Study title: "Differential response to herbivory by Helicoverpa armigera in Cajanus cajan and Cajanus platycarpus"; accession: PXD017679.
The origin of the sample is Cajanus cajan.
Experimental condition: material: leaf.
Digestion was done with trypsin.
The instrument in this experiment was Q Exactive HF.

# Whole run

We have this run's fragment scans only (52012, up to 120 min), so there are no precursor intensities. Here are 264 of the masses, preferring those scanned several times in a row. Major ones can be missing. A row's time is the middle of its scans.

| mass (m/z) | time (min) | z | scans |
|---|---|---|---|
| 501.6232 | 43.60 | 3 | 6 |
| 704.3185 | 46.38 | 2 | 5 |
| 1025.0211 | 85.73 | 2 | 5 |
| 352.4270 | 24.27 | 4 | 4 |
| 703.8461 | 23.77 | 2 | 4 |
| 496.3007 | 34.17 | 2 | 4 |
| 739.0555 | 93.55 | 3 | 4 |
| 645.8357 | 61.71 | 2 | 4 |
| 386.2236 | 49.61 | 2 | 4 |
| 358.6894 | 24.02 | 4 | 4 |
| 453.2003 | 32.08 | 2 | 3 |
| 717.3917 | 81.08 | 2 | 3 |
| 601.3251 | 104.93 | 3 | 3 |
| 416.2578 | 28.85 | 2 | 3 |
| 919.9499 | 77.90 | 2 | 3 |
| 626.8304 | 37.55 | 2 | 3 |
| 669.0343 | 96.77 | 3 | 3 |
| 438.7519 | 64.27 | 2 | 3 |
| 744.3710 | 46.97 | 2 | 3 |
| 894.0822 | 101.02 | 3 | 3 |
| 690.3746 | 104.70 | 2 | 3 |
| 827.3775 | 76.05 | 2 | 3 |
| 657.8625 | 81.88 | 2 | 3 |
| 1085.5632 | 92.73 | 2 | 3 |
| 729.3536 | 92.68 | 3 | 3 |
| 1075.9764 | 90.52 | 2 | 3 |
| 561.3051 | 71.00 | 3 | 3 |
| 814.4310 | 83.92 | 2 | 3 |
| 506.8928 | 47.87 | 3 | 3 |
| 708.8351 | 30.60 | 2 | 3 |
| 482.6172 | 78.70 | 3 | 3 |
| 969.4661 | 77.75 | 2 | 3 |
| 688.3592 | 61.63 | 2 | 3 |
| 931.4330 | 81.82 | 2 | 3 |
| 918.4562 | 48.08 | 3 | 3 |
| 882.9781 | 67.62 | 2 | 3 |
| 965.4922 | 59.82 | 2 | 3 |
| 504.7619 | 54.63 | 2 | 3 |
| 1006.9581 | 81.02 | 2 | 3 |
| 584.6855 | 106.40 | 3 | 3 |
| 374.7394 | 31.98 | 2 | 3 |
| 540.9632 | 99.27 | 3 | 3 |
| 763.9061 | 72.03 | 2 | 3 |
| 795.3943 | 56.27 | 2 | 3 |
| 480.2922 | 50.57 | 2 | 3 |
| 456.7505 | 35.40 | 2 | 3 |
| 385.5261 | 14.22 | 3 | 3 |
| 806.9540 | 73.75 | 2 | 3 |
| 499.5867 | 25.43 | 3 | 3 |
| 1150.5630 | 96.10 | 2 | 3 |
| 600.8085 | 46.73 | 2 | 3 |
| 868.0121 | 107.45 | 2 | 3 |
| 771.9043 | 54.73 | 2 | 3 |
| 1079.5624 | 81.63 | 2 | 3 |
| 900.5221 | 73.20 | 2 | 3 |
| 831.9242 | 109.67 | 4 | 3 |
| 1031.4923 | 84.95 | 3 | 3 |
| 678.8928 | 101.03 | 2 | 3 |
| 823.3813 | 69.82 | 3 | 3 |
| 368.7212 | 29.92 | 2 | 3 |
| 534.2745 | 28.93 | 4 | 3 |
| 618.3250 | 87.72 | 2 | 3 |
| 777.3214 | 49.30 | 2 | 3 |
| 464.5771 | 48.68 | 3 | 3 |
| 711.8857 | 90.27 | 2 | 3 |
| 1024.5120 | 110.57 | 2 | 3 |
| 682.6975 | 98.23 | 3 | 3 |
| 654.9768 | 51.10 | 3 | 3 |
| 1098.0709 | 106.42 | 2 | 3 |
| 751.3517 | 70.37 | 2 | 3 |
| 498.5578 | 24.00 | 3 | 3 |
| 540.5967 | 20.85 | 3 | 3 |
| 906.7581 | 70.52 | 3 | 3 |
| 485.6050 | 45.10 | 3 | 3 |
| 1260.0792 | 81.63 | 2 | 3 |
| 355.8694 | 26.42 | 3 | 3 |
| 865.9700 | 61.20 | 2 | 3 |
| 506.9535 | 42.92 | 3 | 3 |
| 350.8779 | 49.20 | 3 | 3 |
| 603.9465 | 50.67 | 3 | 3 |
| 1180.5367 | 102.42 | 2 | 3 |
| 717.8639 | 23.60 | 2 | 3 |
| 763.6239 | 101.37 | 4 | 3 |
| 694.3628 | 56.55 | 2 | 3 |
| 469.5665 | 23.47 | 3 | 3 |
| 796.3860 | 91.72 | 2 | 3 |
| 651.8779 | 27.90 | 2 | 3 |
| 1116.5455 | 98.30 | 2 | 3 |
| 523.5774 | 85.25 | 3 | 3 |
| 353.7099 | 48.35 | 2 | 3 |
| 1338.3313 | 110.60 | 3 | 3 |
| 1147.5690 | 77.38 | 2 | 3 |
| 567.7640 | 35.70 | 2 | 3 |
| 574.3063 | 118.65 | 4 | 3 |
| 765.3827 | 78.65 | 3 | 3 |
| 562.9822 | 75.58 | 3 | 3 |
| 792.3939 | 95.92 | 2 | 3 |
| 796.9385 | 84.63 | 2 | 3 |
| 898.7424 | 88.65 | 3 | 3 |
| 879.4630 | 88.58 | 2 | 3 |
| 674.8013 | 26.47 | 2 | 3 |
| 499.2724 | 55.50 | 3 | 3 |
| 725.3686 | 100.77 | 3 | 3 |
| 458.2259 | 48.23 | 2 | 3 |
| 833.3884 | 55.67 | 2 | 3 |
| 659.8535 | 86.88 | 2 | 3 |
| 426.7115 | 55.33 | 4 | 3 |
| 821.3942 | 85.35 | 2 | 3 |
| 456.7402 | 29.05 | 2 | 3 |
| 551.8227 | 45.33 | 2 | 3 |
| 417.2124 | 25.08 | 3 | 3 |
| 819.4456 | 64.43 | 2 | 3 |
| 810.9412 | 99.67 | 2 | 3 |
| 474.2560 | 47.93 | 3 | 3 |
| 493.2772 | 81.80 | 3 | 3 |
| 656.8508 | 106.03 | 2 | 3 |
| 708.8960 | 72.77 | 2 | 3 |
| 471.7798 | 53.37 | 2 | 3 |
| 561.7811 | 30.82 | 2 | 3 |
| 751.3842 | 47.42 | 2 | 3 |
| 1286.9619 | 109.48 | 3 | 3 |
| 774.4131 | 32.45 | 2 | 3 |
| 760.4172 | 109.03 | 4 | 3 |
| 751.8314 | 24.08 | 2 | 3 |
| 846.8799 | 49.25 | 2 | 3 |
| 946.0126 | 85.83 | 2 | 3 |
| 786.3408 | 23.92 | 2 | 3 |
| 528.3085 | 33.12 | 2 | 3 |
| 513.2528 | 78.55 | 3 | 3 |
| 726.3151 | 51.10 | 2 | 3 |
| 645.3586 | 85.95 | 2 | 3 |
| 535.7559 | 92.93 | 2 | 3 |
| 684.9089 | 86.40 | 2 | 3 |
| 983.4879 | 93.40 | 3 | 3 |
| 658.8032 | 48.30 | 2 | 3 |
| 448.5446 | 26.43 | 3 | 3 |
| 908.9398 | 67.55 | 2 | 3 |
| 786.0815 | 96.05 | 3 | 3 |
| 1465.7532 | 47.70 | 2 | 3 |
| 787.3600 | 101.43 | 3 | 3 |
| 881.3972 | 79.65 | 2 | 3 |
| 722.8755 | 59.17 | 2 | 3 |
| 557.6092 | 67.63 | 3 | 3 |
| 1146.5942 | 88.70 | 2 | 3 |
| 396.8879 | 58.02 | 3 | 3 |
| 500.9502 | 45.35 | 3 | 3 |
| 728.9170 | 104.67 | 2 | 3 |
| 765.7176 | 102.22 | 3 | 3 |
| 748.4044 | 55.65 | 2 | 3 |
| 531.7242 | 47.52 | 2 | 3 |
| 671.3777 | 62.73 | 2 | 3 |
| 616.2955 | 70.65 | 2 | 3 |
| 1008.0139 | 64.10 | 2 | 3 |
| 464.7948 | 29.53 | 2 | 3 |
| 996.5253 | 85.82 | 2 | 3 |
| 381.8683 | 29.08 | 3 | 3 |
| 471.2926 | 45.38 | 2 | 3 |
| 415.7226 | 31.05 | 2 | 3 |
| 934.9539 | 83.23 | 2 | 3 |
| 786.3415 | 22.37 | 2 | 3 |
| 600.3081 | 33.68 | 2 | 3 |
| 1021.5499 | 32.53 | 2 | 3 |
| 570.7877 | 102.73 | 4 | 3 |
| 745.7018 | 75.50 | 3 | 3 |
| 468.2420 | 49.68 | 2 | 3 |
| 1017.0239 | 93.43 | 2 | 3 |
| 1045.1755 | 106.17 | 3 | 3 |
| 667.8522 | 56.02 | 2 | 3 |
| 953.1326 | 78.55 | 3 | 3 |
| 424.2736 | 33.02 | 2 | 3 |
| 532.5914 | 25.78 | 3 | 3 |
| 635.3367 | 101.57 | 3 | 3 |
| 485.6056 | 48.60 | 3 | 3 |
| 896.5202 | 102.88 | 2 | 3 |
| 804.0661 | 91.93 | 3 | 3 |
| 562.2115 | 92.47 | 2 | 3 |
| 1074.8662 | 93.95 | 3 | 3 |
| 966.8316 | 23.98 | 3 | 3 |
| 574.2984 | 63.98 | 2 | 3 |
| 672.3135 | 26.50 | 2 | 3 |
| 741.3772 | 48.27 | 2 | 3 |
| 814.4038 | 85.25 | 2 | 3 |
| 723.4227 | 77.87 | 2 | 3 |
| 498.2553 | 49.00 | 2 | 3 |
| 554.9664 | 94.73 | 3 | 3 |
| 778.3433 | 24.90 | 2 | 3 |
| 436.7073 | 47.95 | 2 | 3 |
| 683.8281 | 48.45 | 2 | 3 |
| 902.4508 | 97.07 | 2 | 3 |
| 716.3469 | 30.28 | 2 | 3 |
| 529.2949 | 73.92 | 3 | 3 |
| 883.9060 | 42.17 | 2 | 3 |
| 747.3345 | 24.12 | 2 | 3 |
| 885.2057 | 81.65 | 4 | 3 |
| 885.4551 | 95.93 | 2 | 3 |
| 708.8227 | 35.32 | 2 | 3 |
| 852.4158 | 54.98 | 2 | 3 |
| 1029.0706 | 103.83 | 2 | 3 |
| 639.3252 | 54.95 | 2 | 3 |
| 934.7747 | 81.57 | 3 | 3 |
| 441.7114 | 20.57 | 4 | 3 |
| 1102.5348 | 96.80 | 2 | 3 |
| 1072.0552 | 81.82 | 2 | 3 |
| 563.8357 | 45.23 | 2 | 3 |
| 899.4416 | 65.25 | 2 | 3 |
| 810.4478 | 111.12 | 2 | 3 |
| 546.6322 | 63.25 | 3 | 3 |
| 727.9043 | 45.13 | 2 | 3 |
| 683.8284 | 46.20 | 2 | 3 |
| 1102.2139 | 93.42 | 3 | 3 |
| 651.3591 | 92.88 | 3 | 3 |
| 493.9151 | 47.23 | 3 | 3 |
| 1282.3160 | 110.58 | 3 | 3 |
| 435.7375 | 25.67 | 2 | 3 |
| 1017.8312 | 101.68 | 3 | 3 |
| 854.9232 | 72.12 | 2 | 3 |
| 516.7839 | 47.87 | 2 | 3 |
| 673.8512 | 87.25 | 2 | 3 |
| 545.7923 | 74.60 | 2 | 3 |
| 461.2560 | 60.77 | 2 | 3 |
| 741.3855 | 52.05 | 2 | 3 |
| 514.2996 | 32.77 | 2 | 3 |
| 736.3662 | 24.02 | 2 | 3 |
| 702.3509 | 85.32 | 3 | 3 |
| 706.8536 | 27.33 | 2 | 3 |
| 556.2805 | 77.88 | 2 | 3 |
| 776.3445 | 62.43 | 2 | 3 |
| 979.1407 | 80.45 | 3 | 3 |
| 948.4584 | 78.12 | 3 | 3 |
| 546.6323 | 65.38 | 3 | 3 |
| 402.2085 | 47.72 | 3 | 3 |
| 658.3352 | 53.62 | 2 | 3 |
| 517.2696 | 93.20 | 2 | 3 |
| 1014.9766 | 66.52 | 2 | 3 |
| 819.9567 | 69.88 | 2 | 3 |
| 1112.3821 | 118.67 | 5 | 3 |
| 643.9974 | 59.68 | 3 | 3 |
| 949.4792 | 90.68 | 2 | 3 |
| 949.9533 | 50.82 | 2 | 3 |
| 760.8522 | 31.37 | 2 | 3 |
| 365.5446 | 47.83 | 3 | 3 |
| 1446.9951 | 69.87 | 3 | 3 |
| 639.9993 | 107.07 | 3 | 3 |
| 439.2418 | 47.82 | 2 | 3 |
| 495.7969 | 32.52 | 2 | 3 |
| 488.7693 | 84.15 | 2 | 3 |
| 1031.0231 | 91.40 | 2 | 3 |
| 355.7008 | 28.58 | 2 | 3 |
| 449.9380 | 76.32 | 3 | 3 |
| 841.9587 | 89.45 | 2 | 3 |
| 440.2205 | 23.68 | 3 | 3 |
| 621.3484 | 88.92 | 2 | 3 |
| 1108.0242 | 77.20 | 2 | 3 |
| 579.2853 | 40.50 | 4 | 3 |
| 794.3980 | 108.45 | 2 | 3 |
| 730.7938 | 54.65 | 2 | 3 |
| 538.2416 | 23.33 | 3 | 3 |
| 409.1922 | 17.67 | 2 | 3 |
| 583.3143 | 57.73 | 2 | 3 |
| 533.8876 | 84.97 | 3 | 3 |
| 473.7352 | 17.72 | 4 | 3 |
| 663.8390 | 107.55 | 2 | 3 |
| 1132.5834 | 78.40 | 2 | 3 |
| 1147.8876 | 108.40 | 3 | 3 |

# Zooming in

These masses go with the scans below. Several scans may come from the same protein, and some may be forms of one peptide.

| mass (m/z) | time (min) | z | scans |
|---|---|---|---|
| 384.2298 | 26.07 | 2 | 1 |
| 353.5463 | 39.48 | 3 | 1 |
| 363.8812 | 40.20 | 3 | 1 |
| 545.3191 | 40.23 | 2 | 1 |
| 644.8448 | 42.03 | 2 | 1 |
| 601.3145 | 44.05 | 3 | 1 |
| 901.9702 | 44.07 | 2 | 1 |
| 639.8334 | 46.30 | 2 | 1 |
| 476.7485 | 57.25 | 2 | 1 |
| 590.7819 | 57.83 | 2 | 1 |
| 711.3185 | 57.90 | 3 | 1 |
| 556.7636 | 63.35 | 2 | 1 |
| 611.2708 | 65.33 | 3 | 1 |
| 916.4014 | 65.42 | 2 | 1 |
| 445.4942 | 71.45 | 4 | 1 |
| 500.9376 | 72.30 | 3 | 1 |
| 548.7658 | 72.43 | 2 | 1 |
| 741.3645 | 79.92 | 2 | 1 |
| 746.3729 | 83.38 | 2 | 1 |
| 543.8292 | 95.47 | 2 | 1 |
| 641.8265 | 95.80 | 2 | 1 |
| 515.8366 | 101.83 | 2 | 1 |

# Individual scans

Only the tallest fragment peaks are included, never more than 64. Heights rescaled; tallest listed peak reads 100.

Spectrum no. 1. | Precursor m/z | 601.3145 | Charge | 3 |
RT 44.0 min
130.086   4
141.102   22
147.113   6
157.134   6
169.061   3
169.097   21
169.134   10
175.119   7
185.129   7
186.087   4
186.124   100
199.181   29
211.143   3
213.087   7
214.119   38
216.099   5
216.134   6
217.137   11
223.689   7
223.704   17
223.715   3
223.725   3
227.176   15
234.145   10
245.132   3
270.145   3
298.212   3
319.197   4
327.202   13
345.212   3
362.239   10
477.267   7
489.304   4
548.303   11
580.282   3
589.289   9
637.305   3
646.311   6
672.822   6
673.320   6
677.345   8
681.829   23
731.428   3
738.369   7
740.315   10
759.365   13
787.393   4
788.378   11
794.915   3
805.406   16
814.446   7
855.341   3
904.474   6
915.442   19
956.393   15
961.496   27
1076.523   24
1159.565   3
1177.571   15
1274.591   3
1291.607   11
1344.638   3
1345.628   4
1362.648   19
Peptide matches:
1) NVIIANTDGVQEADKSK (prob. 99%)
From: Glucose-1-phosphate adenylyltransferase (KK1_019207, A0A151TC49)
Ion assignments:
130.086: y1-NH3
147.113: y1
157.134: int IA-CO
185.129: int IA
186.087: int AN
186.124: a2
199.181: int II-CO
214.119: b2
216.099: int NT
216.134: y2-H2O
227.176: int II
234.145: y2
298.212: int IIA
327.202: b3
345.212: y3-NH3
362.239: y3
477.267: y4
548.303: y5
580.282: y11-H2O 2+
589.289: y11 2+
637.305: y12-H2O 2+
646.311: y12 2+
672.822: y13-H2O 2+
673.320: y13-NH3 2+
677.345: y6
681.829: y13 2+
738.369: y14 2+
787.393: y7-H2O
788.378: y7-NH3
794.915: y15 2+
805.406: y7
904.474: y8
961.496: y9
1076.523: y10
1159.565: y11-H2O
1177.571: y11
1274.591: y12-NH3
1291.607: y12
1344.638: y13-H2O
1345.628: y13-NH3
1362.648: y13

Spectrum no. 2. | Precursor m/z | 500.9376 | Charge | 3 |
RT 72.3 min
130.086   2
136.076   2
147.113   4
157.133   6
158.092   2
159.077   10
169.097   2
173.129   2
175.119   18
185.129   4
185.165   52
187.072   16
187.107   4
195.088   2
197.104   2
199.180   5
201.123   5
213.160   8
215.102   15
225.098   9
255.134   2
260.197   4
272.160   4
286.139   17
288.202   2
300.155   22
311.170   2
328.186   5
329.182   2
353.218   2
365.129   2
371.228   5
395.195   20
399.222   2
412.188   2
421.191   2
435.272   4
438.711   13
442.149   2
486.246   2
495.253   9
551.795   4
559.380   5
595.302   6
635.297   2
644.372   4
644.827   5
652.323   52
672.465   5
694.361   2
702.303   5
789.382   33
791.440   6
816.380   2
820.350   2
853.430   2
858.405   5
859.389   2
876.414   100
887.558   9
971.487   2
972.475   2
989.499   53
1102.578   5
Peptide matches:
1) IVDAIISHGC[Carbamidomethyl]FLR (prob. 99%)
From: Glucose-1-phosphate adenylyltransferase (KK1_019207, A0A151TC49)
Ion assignments:
157.133: int AI-CO
158.092: y1-NH3
159.077: int DA-CO
173.129: int IS-CO
175.119: y1
185.129: int AI
185.165: a2
187.072: int DA
187.107: int VD-CO
195.088: int HG
197.104: int SH-CO
201.123: int IS
213.160: b2
215.102: int VD
225.098: int SH
286.139: int VDA
288.202: y2
300.155: int DAI
328.186: b3
365.129: int GC[Carbamidomethyl]F
371.228: a4
395.195: y6 2+
399.222: b4
421.191: int C[Carbamidomethyl]FL
435.272: y3
438.711: y7 2+
442.149: int SHGC[Carbamidomethyl]
486.246: y8-H2O 2+
495.253: y8 2+
551.795: y9 2+
595.302: y4
635.297: y5-NH3
644.827: y11 2+
652.323: y5
694.361: y12 2+
789.382: y6
858.405: y7-H2O
859.389: y7-NH3
876.414: y7
971.487: y8-H2O
972.475: y8-NH3
989.499: y8
1102.578: y9

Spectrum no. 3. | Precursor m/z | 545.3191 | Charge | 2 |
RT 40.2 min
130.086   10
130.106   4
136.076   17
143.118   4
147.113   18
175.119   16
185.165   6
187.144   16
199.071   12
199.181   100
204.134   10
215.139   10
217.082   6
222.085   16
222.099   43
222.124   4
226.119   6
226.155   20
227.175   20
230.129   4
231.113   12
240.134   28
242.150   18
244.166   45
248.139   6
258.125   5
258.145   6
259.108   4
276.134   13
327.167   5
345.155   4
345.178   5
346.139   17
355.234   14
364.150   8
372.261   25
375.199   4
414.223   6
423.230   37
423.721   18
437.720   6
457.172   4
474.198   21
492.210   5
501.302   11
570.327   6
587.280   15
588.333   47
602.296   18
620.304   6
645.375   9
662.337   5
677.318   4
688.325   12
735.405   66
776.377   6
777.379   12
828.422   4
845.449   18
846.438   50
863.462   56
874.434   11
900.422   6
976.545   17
Peptide matches:
1) IIQFSEKPK (prob. 99%)
From: Glucose-1-phosphate adenylyltransferase (KK1_019207, A0A151TC49)
Ion assignments:
130.086: y1-NH3
147.113: y1
199.071: int SE-H2O
199.181: a2
217.082: int SE
226.155: y2-H2O
227.175: b2
240.134: int EK-H2O
242.150: y4-H2O 2+
244.166: y2
248.139: int QF-CO
258.145: int EK
276.134: int QF
327.167: int SEK-H2O
345.178: int SEK
346.139: int FSE-H2O
355.234: b3
364.150: int FSE
372.261: y3
423.230: y7-H2O 2+
423.721: y7-NH3 2+
492.210: int QFSE
501.302: y4
570.327: y5-H2O
588.333: y5
735.405: y6
845.449: y7-H2O
846.438: y7-NH3
863.462: y7
976.545: y8

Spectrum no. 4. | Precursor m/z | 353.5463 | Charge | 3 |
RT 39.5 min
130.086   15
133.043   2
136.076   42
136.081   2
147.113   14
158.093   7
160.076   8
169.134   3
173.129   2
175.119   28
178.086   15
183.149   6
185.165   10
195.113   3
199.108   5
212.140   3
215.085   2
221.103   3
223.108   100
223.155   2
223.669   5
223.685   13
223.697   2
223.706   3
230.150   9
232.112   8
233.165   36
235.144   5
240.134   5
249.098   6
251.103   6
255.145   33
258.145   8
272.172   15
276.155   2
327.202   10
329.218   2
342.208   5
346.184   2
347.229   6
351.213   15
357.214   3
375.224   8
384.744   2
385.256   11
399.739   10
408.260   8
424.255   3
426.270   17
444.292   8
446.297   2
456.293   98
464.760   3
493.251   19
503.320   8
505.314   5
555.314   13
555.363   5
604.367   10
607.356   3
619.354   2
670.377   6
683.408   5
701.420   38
Peptide matches:
1) FLPPTKVEK (prob. 99%)
From: Glucose-1-phosphate adenylyltransferase (KK1_019207, A0A151TC49)
Ion assignments:
130.086: y1-NH3
147.113: y1
233.165: a2
258.145: y2-H2O
276.155: y2
327.202: int PTK
329.218: int TKV
342.208: y6-H2O 2+
351.213: y6 2+
357.214: y3-H2O
375.224: y3
399.739: y7 2+
424.255: int PPTK
426.270: int PTKV
503.320: y4
555.314: int PTKVE
604.367: y5
683.408: y6-H2O
701.420: y6

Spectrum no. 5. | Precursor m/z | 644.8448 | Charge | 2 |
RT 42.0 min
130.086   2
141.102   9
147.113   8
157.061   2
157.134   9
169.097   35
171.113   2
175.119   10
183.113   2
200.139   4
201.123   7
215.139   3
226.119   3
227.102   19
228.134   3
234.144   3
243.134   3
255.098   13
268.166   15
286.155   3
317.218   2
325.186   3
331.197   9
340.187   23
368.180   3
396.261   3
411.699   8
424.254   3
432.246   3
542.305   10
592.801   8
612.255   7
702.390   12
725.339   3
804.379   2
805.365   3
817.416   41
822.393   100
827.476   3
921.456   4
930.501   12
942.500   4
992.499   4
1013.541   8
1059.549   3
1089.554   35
Peptide matches:
1) AKPAVPIGGC[Carbamidomethyl]YR (prob. 90%)
2) AKPAVPLGGC[Carbamidomethyl]YR (prob. 5%)
I/L variants: identical fragment masses.
From: Glucose-1-phosphate adenylyltransferase (KK1_019207, A0A151TC49)
Ion assignments, taking the likeliest candidate:
175.119: y1
183.113: b2-NH3
200.139: b2
228.134: int IGG
268.166: int PAV
325.186: int PIGG
396.261: int KPAV
411.699: y7 2+
612.255: y5
725.339: y6
805.365: y7-NH3
822.393: y7
921.456: y8
992.499: y9
1089.554: y10

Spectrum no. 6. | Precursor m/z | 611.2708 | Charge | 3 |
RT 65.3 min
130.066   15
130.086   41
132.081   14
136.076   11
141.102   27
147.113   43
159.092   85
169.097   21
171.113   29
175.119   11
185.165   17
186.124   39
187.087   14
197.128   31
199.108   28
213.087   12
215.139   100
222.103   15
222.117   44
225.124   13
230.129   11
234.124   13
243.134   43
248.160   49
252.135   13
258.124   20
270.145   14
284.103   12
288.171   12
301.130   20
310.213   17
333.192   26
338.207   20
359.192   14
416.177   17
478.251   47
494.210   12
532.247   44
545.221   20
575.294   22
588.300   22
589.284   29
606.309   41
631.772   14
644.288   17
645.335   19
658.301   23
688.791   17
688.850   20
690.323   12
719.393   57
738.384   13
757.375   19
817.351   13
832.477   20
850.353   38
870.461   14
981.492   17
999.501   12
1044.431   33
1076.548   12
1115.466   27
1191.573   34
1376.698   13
Peptide matches:
1) TPAWNFAGHC[Carbamidomethyl]DNGAWK (prob. 99%)
From: chitinase (KK1_041081, A0A151R5B0)
Ion assignments:
130.086: y1-NH3
147.113: y1
159.092: Imm-W
171.113: a2
199.108: b2
252.135: b3-H2O
270.145: b3
333.192: y2
494.210: y8 2+
575.294: y5
631.772: y11 2+
688.791: y12 2+
690.323: y6
817.351: y14 2+
850.353: y7
1044.431: y9
1115.466: y10
Looks chimeric with: ELIVGKDDELLQTETK [z=3] - b2 243.134, y2 248.160, y4 478.251, y5 606.309, y6 719.393, y7 832.477, b8 870.461, b9 999.501, y9 1076.548, y10 1191.573, y12 1376.698

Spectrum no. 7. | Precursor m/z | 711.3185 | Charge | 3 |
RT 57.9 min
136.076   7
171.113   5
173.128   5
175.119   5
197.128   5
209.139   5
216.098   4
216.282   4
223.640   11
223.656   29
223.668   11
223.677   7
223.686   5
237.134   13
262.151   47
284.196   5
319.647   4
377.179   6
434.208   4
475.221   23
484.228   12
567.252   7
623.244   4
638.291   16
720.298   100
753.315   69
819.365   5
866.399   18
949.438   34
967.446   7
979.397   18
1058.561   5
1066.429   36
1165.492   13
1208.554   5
Peptide matches:
1) HVDTNADITVSC[Carbamidomethyl]VPMDDSR (prob. 99%)
From: Glucose-1-phosphate adenylyltransferase (KK1_019207, A0A151TC49)
Ion assignments:
175.119: y1
197.128: int VP
209.139: a2
216.098: int TN
237.134: b2
262.151: y2
319.647: b6 2+
377.179: y3
475.221: b9-H2O 2+
484.228: b9 2+
567.252: b5
623.244: y5
638.291: b6
720.298: y6
753.315: b7
819.365: y7
866.399: b8
949.438: b9-H2O
967.446: b9
979.397: y8
1066.429: y9
1165.492: y10

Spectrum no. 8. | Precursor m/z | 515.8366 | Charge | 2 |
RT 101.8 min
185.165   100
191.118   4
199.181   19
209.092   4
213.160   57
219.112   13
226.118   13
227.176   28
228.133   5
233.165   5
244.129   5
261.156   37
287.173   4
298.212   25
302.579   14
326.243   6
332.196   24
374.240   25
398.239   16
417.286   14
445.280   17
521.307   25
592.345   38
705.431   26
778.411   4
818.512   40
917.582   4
Peptide matches:
1) IVLLAFLNK (prob. 99%)
From: chitinase (KK1_041081, A0A151R5B0)
Ion assignments:
185.165: a2
191.118: int AF-CO
199.181: int LL-CO
213.160: b2
219.112: int AF
227.176: int LL
228.133: int LN
244.129: y2-NH3
261.156: y2
298.212: int LLA
326.243: b3
332.196: int LAF
374.240: y3
445.280: int LLAF
521.307: y4
592.345: y5
705.431: y6
818.512: y7
917.582: y8

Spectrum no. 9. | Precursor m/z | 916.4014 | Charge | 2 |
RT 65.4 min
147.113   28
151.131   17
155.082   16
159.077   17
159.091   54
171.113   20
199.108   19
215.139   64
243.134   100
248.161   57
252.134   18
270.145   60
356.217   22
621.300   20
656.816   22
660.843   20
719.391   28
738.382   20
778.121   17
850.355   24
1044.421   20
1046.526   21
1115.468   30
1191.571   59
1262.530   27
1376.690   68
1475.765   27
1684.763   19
The same neutral mass as scan 6, in a different charge state and at about the same time. The peaks in common include scan 6's b2, b3, y1, y7 and y10.
Peptide matches:
1) TPAWNFAGHC[Carbamidomethyl]DNGAWK (prob. 90%)
From: chitinase (KK1_041081, A0A151R5B0)
Ion assignments:
147.113: y1
159.091: Imm-W
171.113: a2
199.108: b2
252.134: b3-H2O
270.145: b3
850.355: y7
1115.468: y10
1262.530: y11
Looks chimeric with: ELIVGKDDELLQTETK [z=2] - b2 243.134, y2 248.161, b3 356.217, y6 719.391, y10 1191.571, y12 1376.690, y13 1475.765

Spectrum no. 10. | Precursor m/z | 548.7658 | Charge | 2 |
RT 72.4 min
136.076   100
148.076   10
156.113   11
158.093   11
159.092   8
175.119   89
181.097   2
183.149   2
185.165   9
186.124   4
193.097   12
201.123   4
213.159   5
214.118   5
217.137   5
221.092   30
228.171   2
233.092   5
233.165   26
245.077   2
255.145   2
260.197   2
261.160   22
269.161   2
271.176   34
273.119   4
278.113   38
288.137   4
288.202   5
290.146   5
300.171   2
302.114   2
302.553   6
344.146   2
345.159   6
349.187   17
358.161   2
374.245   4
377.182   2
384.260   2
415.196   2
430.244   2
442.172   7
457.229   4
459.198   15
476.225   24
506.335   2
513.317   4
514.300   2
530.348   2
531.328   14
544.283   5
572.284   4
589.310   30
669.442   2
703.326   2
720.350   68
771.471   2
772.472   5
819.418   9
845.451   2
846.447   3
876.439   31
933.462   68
Peptide matches:
1) YGGVMLWDR (prob. 85%)
2) YGGVMIWDR (prob. 10%)
I/L variants: identical fragment masses.
From: chitinase (KK1_041081, A0A151R5B0)
Ion assignments, taking the likeliest candidate:
136.076: Imm-Y
158.093: y1-NH3
159.092: Imm-W
175.119: y1
193.097: a2
214.118: int GGV
221.092: b2
273.119: y2-NH3
278.113: b3
288.137: int GVM
290.146: y2
300.171: int LW
302.114: int WD
345.159: int GGVM
349.187: a4
377.182: b4
415.196: int LWD
459.198: y3-NH3
476.225: y3
572.284: y4-NH3
589.310: y4
703.326: y5-NH3
720.350: y5
819.418: y6
876.439: y7
933.462: y8

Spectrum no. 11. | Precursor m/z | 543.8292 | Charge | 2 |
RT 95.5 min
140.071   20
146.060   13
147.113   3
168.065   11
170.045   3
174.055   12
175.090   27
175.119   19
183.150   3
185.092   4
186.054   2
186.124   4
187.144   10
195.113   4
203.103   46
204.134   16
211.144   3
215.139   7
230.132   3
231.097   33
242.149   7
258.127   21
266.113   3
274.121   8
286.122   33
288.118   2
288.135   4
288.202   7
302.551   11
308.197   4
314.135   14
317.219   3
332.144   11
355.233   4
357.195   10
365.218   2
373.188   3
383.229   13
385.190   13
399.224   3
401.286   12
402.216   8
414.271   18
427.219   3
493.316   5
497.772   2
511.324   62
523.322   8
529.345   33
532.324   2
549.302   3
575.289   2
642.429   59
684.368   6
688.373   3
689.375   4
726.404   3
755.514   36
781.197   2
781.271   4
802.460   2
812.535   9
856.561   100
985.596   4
Peptide matches:
1) TETLLQLLR (prob. 99%)
From: Glucose-1-phosphate adenylyltransferase (KK1_019207, A0A151TC49)
Ion assignments:
175.119: y1
187.144: int TL-CO
203.103: a2
215.139: int TL
231.097: b2
242.149: int LQ
288.202: y2
314.135: b3-H2O
332.144: b3
355.233: int LLQ
401.286: y3
427.219: b4-H2O
529.345: y4
642.429: y5
755.514: y6
856.561: y7
985.596: y8

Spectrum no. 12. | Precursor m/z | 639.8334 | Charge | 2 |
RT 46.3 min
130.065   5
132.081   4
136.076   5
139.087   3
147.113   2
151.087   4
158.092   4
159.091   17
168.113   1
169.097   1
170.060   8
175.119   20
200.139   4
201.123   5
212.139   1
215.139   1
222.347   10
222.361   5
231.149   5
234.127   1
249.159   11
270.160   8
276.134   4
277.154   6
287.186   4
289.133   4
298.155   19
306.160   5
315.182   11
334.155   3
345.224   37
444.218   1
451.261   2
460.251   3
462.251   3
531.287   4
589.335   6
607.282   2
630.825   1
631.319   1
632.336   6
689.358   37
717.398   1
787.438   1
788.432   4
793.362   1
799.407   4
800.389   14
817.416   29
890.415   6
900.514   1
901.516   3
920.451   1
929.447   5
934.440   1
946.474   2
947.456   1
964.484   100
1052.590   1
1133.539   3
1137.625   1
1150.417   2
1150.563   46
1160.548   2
Peptide matches:
1) KWFQGTADAVR (prob. 99%)
From: Glucose-1-phosphate adenylyltransferase (KK1_019207, A0A151TC49)
Ion assignments:
158.092: y1-NH3
159.091: Imm-W
175.119: y1
276.134: int FQ
287.186: a2
298.155: b2-NH3
306.160: int WF-CO
315.182: b2
334.155: int WF
345.224: y3
460.251: y4
462.251: b3
531.287: y5
630.825: prec-H2O 2+
631.319: prec-NH3 2+
632.336: y6
689.358: y7
799.407: y8-H2O
800.389: y8-NH3
817.416: y8
934.440: b8
946.474: y9-H2O
947.456: y9-NH3
964.484: y9
1133.539: y10-NH3
1150.563: y10

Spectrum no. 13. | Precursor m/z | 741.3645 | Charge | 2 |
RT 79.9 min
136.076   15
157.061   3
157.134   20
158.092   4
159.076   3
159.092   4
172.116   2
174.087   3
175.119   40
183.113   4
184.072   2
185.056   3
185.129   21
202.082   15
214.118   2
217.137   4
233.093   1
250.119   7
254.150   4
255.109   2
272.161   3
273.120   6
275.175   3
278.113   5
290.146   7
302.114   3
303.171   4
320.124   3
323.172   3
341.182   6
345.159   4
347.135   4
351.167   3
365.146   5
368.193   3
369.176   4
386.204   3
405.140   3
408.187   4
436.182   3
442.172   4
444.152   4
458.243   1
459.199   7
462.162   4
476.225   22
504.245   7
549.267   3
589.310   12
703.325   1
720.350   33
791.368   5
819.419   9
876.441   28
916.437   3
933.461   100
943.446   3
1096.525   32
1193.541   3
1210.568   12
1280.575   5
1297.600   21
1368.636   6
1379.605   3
Peptide matches:
1) LASNYGGVMIWDR (prob. 99%)
From: a variant or close relative of chitinase (KK1_041081, A0A151R5B0)
Ion assignments:
136.076: Imm-Y
157.134: a2
158.092: y1-NH3
159.076: int AS
159.092: Imm-W
174.087: int SN-CO
175.119: y1
184.072: int SN-H2O
185.129: b2
202.082: int SN
214.118: int GGV
250.119: int NY-CO
254.150: b3-H2O
272.161: b3
273.120: y2-NH3
278.113: int NY
290.146: y2
302.114: int WD
345.159: int GGVM
347.135: int SNY-H2O
365.146: int SNY
368.193: b4-H2O
369.176: b4-NH3
386.204: b4
436.182: int ASNY
459.199: y3-NH3
476.225: y3
549.267: b5
589.310: y4
703.325: y5-NH3
720.350: y5
819.419: y6
876.441: y7
916.437: y8-NH3
933.461: y8
1096.525: y9
1193.541: y10-NH3
1210.568: y10
1280.575: y11-NH3
1297.600: y11
1368.636: y12

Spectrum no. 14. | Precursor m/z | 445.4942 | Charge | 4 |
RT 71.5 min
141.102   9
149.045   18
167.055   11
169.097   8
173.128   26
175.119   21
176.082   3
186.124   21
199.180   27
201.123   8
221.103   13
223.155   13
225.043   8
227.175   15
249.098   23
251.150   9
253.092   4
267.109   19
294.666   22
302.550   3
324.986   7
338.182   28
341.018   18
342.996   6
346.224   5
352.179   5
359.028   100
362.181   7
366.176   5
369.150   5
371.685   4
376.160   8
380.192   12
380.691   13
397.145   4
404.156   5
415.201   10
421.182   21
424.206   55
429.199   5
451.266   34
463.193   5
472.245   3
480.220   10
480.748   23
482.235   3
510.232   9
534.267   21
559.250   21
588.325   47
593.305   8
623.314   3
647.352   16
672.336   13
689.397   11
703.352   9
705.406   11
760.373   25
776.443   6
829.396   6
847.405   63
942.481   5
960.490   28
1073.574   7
Peptide matches:
1) NVEHILILSGDHLYR (prob. 99%)
From: Glucose-1-phosphate adenylyltransferase (KK1_019207, A0A151TC49)
Ion assignments:
173.128: int LS-CO
175.119: y1
186.124: a2
199.180: int IL-CO
201.123: int LS
223.155: int HI-CO
227.175: int IL
249.098: int EH-H2O
251.150: int HI
253.092: int DH
267.109: int EH
294.666: y4 2+
338.182: y2
352.179: y5 2+
362.181: int EHI-H2O
366.176: int VEH
371.685: y6-H2O 2+
380.192: int EHI
380.691: y6 2+
397.145: int SGDH
415.201: y7-H2O 2+
424.206: y7 2+
451.266: y3
463.193: b4-NH3
480.220: b4
480.748: y8 2+
588.325: y4
593.305: b5
703.352: y5
760.373: y6
829.396: y7-H2O
847.405: y7
942.481: y8-H2O
960.490: y8
1073.574: y9

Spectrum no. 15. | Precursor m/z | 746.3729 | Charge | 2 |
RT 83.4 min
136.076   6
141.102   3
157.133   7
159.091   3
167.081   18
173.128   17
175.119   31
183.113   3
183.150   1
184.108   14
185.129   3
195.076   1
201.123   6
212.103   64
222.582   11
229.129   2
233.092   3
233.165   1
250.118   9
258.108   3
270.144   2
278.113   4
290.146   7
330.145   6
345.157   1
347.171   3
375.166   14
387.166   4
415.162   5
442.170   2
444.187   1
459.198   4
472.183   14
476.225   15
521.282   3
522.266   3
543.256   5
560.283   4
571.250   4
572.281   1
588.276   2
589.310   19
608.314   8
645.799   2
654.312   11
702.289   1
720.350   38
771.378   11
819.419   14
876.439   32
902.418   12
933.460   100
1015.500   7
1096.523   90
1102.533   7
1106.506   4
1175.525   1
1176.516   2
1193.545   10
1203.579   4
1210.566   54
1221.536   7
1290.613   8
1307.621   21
Compared with scan 10, this peptide measures about 395.21 Da heavier. Shared peaks include scan 10's y1, y2, y3, y4, y5, y6, y7 and y8.
Peptide matches:
1) LAPNYGGVMLWDR (prob. 99%)
From: chitinase (KK1_041081, A0A151R5B0)
Ion assignments:
136.076: Imm-Y
157.133: a2
159.091: Imm-W
175.119: y1
184.108: int PN-CO
185.129: b2
212.103: int PN
250.118: int NY-CO
278.113: int NY
290.146: y2
345.157: int GGVM
375.166: int PNY
459.198: y3-NH3
476.225: y3
572.281: y4-NH3
588.276: int PNYGGV
589.310: y4
645.799: y11-NH3 2+
654.312: y11 2+
720.350: y5
819.419: y6
876.439: y7
933.460: y8
1096.523: y9
1193.545: y10-NH3
1210.566: y10
1307.621: y11

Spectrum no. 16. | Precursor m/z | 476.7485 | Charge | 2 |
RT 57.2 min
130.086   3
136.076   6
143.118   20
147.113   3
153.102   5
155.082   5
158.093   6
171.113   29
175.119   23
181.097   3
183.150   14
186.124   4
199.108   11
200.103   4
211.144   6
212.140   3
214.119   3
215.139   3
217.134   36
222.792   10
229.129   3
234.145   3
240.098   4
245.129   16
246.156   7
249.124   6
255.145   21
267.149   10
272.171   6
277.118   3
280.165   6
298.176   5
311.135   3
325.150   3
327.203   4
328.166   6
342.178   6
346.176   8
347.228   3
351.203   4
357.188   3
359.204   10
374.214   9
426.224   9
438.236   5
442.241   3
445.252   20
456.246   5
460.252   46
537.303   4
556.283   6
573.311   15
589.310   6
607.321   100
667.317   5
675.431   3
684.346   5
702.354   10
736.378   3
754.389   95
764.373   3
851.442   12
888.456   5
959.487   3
Peptide matches:
1) TPFFTSPR (prob. 99%)
From: Glucose-1-phosphate adenylyltransferase (KK1_019207, A0A151TC49)
Ion assignments:
158.093: y1-NH3
171.113: a2
175.119: y1
181.097: b2-H2O
199.108: b2
217.134: int PF-CO
245.129: int PF
249.124: int FT
255.145: y2-NH3
272.171: y2
328.166: b3-H2O
342.178: y3-NH3
346.176: b3
359.204: y3
426.224: y7 2+
442.241: y4-H2O
460.252: y4
589.310: y5-H2O
607.321: y5
736.378: y6-H2O
754.389: y6
851.442: y7

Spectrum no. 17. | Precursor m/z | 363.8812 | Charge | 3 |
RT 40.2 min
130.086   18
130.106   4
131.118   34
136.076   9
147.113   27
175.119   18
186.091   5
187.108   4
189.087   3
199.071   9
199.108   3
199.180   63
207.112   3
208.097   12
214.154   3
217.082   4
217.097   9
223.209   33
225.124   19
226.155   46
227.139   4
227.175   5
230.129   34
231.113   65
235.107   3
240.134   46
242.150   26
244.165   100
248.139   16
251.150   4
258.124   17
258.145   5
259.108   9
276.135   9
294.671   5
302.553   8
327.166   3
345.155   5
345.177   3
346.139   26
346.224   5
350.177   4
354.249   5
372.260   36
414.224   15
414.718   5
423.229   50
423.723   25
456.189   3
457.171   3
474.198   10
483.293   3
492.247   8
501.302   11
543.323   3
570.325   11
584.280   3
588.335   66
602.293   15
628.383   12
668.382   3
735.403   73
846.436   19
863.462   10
Same neutral mass as scan 3, in a different charge state and at about the same time. Shared peaks include that scan's b2, y1, y2, y3, y4, y5, y6 and y7.
Peptide matches:
1) IIQFSEKPK (prob. 99%)
From: Glucose-1-phosphate adenylyltransferase (KK1_019207, A0A151TC49)
Ion assignments:
130.086: y1-NH3
147.113: y1
189.087: int SE-CO
199.071: int SE-H2O
199.180: a2
207.112: int FS-CO
217.082: int SE
217.097: int FS-H2O
226.155: y2-H2O
227.139: y2-NH3
227.175: b2
235.107: int FS
240.134: int EK-H2O
242.150: y4-H2O 2+
244.165: y2
248.139: int QF-CO
258.145: int EK
276.135: int QF
294.671: y5 2+
327.166: int SEK-H2O
345.177: int SEK
354.249: y3-H2O
372.260: y3
423.229: y7-H2O 2+
423.723: y7-NH3 2+
483.293: y4-H2O
492.247: int FSEK
501.302: y4
570.325: y5-H2O
588.335: y5
735.403: y6
846.436: y7-NH3
863.462: y7

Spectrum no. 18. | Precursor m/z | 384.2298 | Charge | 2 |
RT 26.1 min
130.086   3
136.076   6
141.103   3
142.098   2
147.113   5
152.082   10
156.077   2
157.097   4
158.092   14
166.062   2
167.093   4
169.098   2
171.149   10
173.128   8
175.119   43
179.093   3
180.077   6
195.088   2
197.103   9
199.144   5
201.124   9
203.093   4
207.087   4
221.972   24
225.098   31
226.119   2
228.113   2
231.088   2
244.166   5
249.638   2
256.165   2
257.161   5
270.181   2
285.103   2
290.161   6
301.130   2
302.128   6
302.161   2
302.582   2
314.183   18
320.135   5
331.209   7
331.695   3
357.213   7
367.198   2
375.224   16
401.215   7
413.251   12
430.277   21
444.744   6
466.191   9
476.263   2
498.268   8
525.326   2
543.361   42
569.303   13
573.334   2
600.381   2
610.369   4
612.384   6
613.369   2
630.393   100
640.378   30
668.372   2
Peptide matches:
1) HSIVGVR (prob. 99%)
From: Glucose-1-phosphate adenylyltransferase (KK1_019207, A0A151TC49)
Ion assignments:
157.097: int VG
158.092: y1-NH3
173.128: int SI-CO
175.119: y1
197.103: a2
201.124: int SI
207.087: b2-H2O
225.098: b2
256.165: int VGV
257.161: y2-NH3
270.181: int IVG
314.183: y3-NH3
331.209: y3
357.213: int SIVG
375.224: prec-H2O 2+
413.251: y4-NH3
430.277: y4
476.263: b5-H2O
543.361: y5
612.384: y6-H2O
613.369: y6-NH3
630.393: y6

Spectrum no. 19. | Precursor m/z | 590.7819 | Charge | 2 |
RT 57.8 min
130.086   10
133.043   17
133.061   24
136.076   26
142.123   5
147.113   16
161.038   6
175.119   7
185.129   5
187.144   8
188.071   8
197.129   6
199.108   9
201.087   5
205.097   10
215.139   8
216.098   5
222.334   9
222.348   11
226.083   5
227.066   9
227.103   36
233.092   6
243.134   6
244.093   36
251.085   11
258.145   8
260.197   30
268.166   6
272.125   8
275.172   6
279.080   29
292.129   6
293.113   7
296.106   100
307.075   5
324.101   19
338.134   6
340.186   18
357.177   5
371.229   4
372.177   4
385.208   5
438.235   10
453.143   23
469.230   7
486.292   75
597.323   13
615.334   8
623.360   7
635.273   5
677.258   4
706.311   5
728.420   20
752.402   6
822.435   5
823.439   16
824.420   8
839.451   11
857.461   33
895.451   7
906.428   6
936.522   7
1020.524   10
Peptide matches:
1) C[Carbamidomethyl]YELEPEIK (prob. 99%)
From: chitinase (KK1_041081, A0A151R5B0)
Ion assignments:
130.086: y1-NH3
133.043: a1
136.076: Imm-Y
147.113: y1
199.108: int EP-CO
215.139: int EL-CO
227.103: int EP
243.134: int EL
260.197: y2
293.113: int YE
296.106: a2
324.101: b2
340.186: int LEP
371.229: y3-H2O
372.177: int ELE
453.143: b3
469.230: int ELEP
486.292: y4
597.323: y5-H2O
615.334: y5
677.258: b5-H2O
728.420: y6
839.451: y7-H2O
857.461: y7
1020.524: y8

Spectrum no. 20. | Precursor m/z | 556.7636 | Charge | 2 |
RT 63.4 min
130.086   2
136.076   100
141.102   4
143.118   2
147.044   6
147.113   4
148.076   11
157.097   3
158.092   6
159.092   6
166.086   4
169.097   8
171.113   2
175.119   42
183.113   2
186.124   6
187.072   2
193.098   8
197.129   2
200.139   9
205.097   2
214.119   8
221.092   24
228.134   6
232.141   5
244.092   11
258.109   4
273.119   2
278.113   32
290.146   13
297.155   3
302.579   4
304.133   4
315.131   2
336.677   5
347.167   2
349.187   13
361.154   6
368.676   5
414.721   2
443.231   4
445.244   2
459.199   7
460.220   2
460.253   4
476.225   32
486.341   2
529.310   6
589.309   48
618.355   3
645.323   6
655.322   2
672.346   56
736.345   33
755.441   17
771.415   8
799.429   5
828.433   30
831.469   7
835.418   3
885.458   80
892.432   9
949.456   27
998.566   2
Relative to scan 10, the neutral mass is about 16.00 Da heavier. The peaks in common include scan 10's b2, b3, y1, y2, y3 and y4. Moved by the same mass: scan 10's y5 to 736.345, y6 to 835.418, y7 to 892.432, y8 to 949.456.
Peptide matches:
1) YGGVM[Oxidation]LWDR (prob. 85%)
2) YGGVM[Oxidation]IWDR (prob. 10%)
I/L variants: identical fragment masses.
From: chitinase (KK1_041081, A0A151R5B0)
Ion assignments, taking the likeliest candidate:
136.076: Imm-Y
157.097: int GV
158.092: y1-NH3
159.092: Imm-W
175.119: y1
193.098: a2
214.119: int GGV
221.092: b2
273.119: y2-NH3
278.113: b3
290.146: y2
304.133: int GVM[Oxidation]
336.677: y5-CH4SO 2+
361.154: int GGVM[Oxidation]
368.676: y5 2+
459.199: y3-NH3
460.220: b5-CH4SO
476.225: y3
589.309: y4
672.346: y5-CH4SO
736.345: y5
771.415: y6-CH4SO
828.433: y7-CH4SO
835.418: y6
885.458: y8-CH4SO
892.432: y7
949.456: y8

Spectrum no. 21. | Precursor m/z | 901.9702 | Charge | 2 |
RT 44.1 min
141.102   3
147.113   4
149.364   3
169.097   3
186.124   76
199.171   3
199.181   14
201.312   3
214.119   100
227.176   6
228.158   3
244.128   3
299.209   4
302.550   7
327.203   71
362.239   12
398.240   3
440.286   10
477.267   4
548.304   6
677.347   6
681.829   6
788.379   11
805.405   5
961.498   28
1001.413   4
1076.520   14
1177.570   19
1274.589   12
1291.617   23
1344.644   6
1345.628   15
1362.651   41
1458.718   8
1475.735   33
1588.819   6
Peptide matches:
1) NVIIANTDGVQEADKSK picked at isotope +1 (prob. 99%)
From: Glucose-1-phosphate adenylyltransferase (KK1_019207, A0A151TC49)
Ion assignments:
147.113: y1
186.124: a2
199.181: int II-CO
214.119: b2
227.176: int II
244.128: int DK
299.209: a3
327.203: b3
362.239: y3
440.286: b4
477.267: y4
548.304: y5
677.347: y6
681.829: y13 2+
788.379: y7-NH3
805.405: y7
961.498: y9
1076.520: y10
1177.570: y11
1274.589: y12-NH3
1291.617: y12
1344.644: y13-H2O
1345.628: y13-NH3
1362.651: y13
1458.718: y14-NH3
1475.735: y14
1588.819: y15

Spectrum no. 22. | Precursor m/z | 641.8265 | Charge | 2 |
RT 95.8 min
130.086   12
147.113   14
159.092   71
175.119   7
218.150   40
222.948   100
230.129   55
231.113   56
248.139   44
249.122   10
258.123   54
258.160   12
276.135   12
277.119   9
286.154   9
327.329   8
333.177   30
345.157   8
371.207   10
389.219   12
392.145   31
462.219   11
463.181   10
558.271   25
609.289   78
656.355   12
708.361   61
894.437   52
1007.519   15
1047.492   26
Peptide matches:
1) QFIWVFEDAK (prob. 99%)
From: Glucose-1-phosphate adenylyltransferase (KK1_019207, A0A151TC49)
Ion assignments:
130.086: y1-NH3
147.113: y1
159.092: Imm-W
218.150: y2
248.139: a2
249.122: int FE-CO
258.123: b2-H2O
258.160: int WV-CO
276.135: b2
277.119: int FE
286.154: int WV
333.177: y3
371.207: b3-H2O
389.219: b3
392.145: int FED
462.219: y4
463.181: int FEDA
558.271: b4-NH3
609.289: y5
656.355: b5-H2O
708.361: y6
894.437: y7
1007.519: y8
1047.492: b8-H2O

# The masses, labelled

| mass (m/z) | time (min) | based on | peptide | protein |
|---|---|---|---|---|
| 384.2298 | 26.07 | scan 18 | HSIVGVR | Glucose-1-phosphate adenylyltransferase (A0A151TC49) |
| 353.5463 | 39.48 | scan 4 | FLPPTKVEK | Glucose-1-phosphate adenylyltransferase (A0A151TC49) |
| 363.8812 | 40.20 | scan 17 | IIQFSEKPK | Glucose-1-phosphate adenylyltransferase (A0A151TC49) |
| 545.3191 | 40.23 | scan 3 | IIQFSEKPK | Glucose-1-phosphate adenylyltransferase (A0A151TC49) |
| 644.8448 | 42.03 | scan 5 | AKPAVPIGGC[Carbamidomethyl]YR | Glucose-1-phosphate adenylyltransferase (A0A151TC49) |
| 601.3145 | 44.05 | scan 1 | NVIIANTDGVQEADKSK | Glucose-1-phosphate adenylyltransferase (A0A151TC49) |
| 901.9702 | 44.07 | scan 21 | NVIIANTDGVQEADKSK picked at isotope +1 | Glucose-1-phosphate adenylyltransferase (A0A151TC49) |
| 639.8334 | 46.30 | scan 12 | KWFQGTADAVR | Glucose-1-phosphate adenylyltransferase (A0A151TC49) |
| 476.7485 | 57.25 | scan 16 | TPFFTSPR | Glucose-1-phosphate adenylyltransferase (A0A151TC49) |
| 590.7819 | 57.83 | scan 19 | C[Carbamidomethyl]YELEPEIK | chitinase (A0A151R5B0) |
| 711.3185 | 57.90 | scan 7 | HVDTNADITVSC[Carbamidomethyl]VPMDDSR | Glucose-1-phosphate adenylyltransferase (A0A151TC49) |
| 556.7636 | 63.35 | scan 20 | YGGVM[Oxidation]LWDR | chitinase (A0A151R5B0) |
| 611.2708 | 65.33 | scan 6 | TPAWNFAGHC[Carbamidomethyl]DNGAWK | chitinase (A0A151R5B0) |
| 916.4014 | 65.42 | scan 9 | TPAWNFAGHC[Carbamidomethyl]DNGAWK | chitinase (A0A151R5B0) |
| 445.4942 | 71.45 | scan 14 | NVEHILILSGDHLYR | Glucose-1-phosphate adenylyltransferase (A0A151TC49) |
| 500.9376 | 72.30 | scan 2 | IVDAIISHGC[Carbamidomethyl]FLR | Glucose-1-phosphate adenylyltransferase (A0A151TC49) |
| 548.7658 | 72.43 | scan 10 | YGGVMLWDR | chitinase (A0A151R5B0) |
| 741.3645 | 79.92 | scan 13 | LASNYGGVMIWDR | a variant or close relative of chitinase (A0A151R5B0) |
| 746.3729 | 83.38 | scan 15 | LAPNYGGVMLWDR | chitinase (A0A151R5B0) |
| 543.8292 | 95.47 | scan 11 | TETLLQLLR | Glucose-1-phosphate adenylyltransferase (A0A151TC49) |
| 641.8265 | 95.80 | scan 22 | QFIWVFEDAK | Glucose-1-phosphate adenylyltransferase (A0A151TC49) |
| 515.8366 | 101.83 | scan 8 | IVLLAFLNK | chitinase (A0A151R5B0) |

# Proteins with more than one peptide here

- Scans 1, 2, 3, 4, 5, 7, 11, 12, 14, 16, 17, 18, 21 and 22: 12 peptides of Glucose-1-phosphate adenylyltransferase (KK1_019207, A0A151TC49). These scans cover residues 112-123, 187-207, 210-224, 234-252, 267-275, 312-320, 382-398, 401-413, 419-425 and 484-500 of its 524 residues.
- Scans 6, 8, 9, 10, 13, 15, 19 and 20: 6 peptides of chitinase (KK1_041081, A0A151R5B0) or of its close relatives.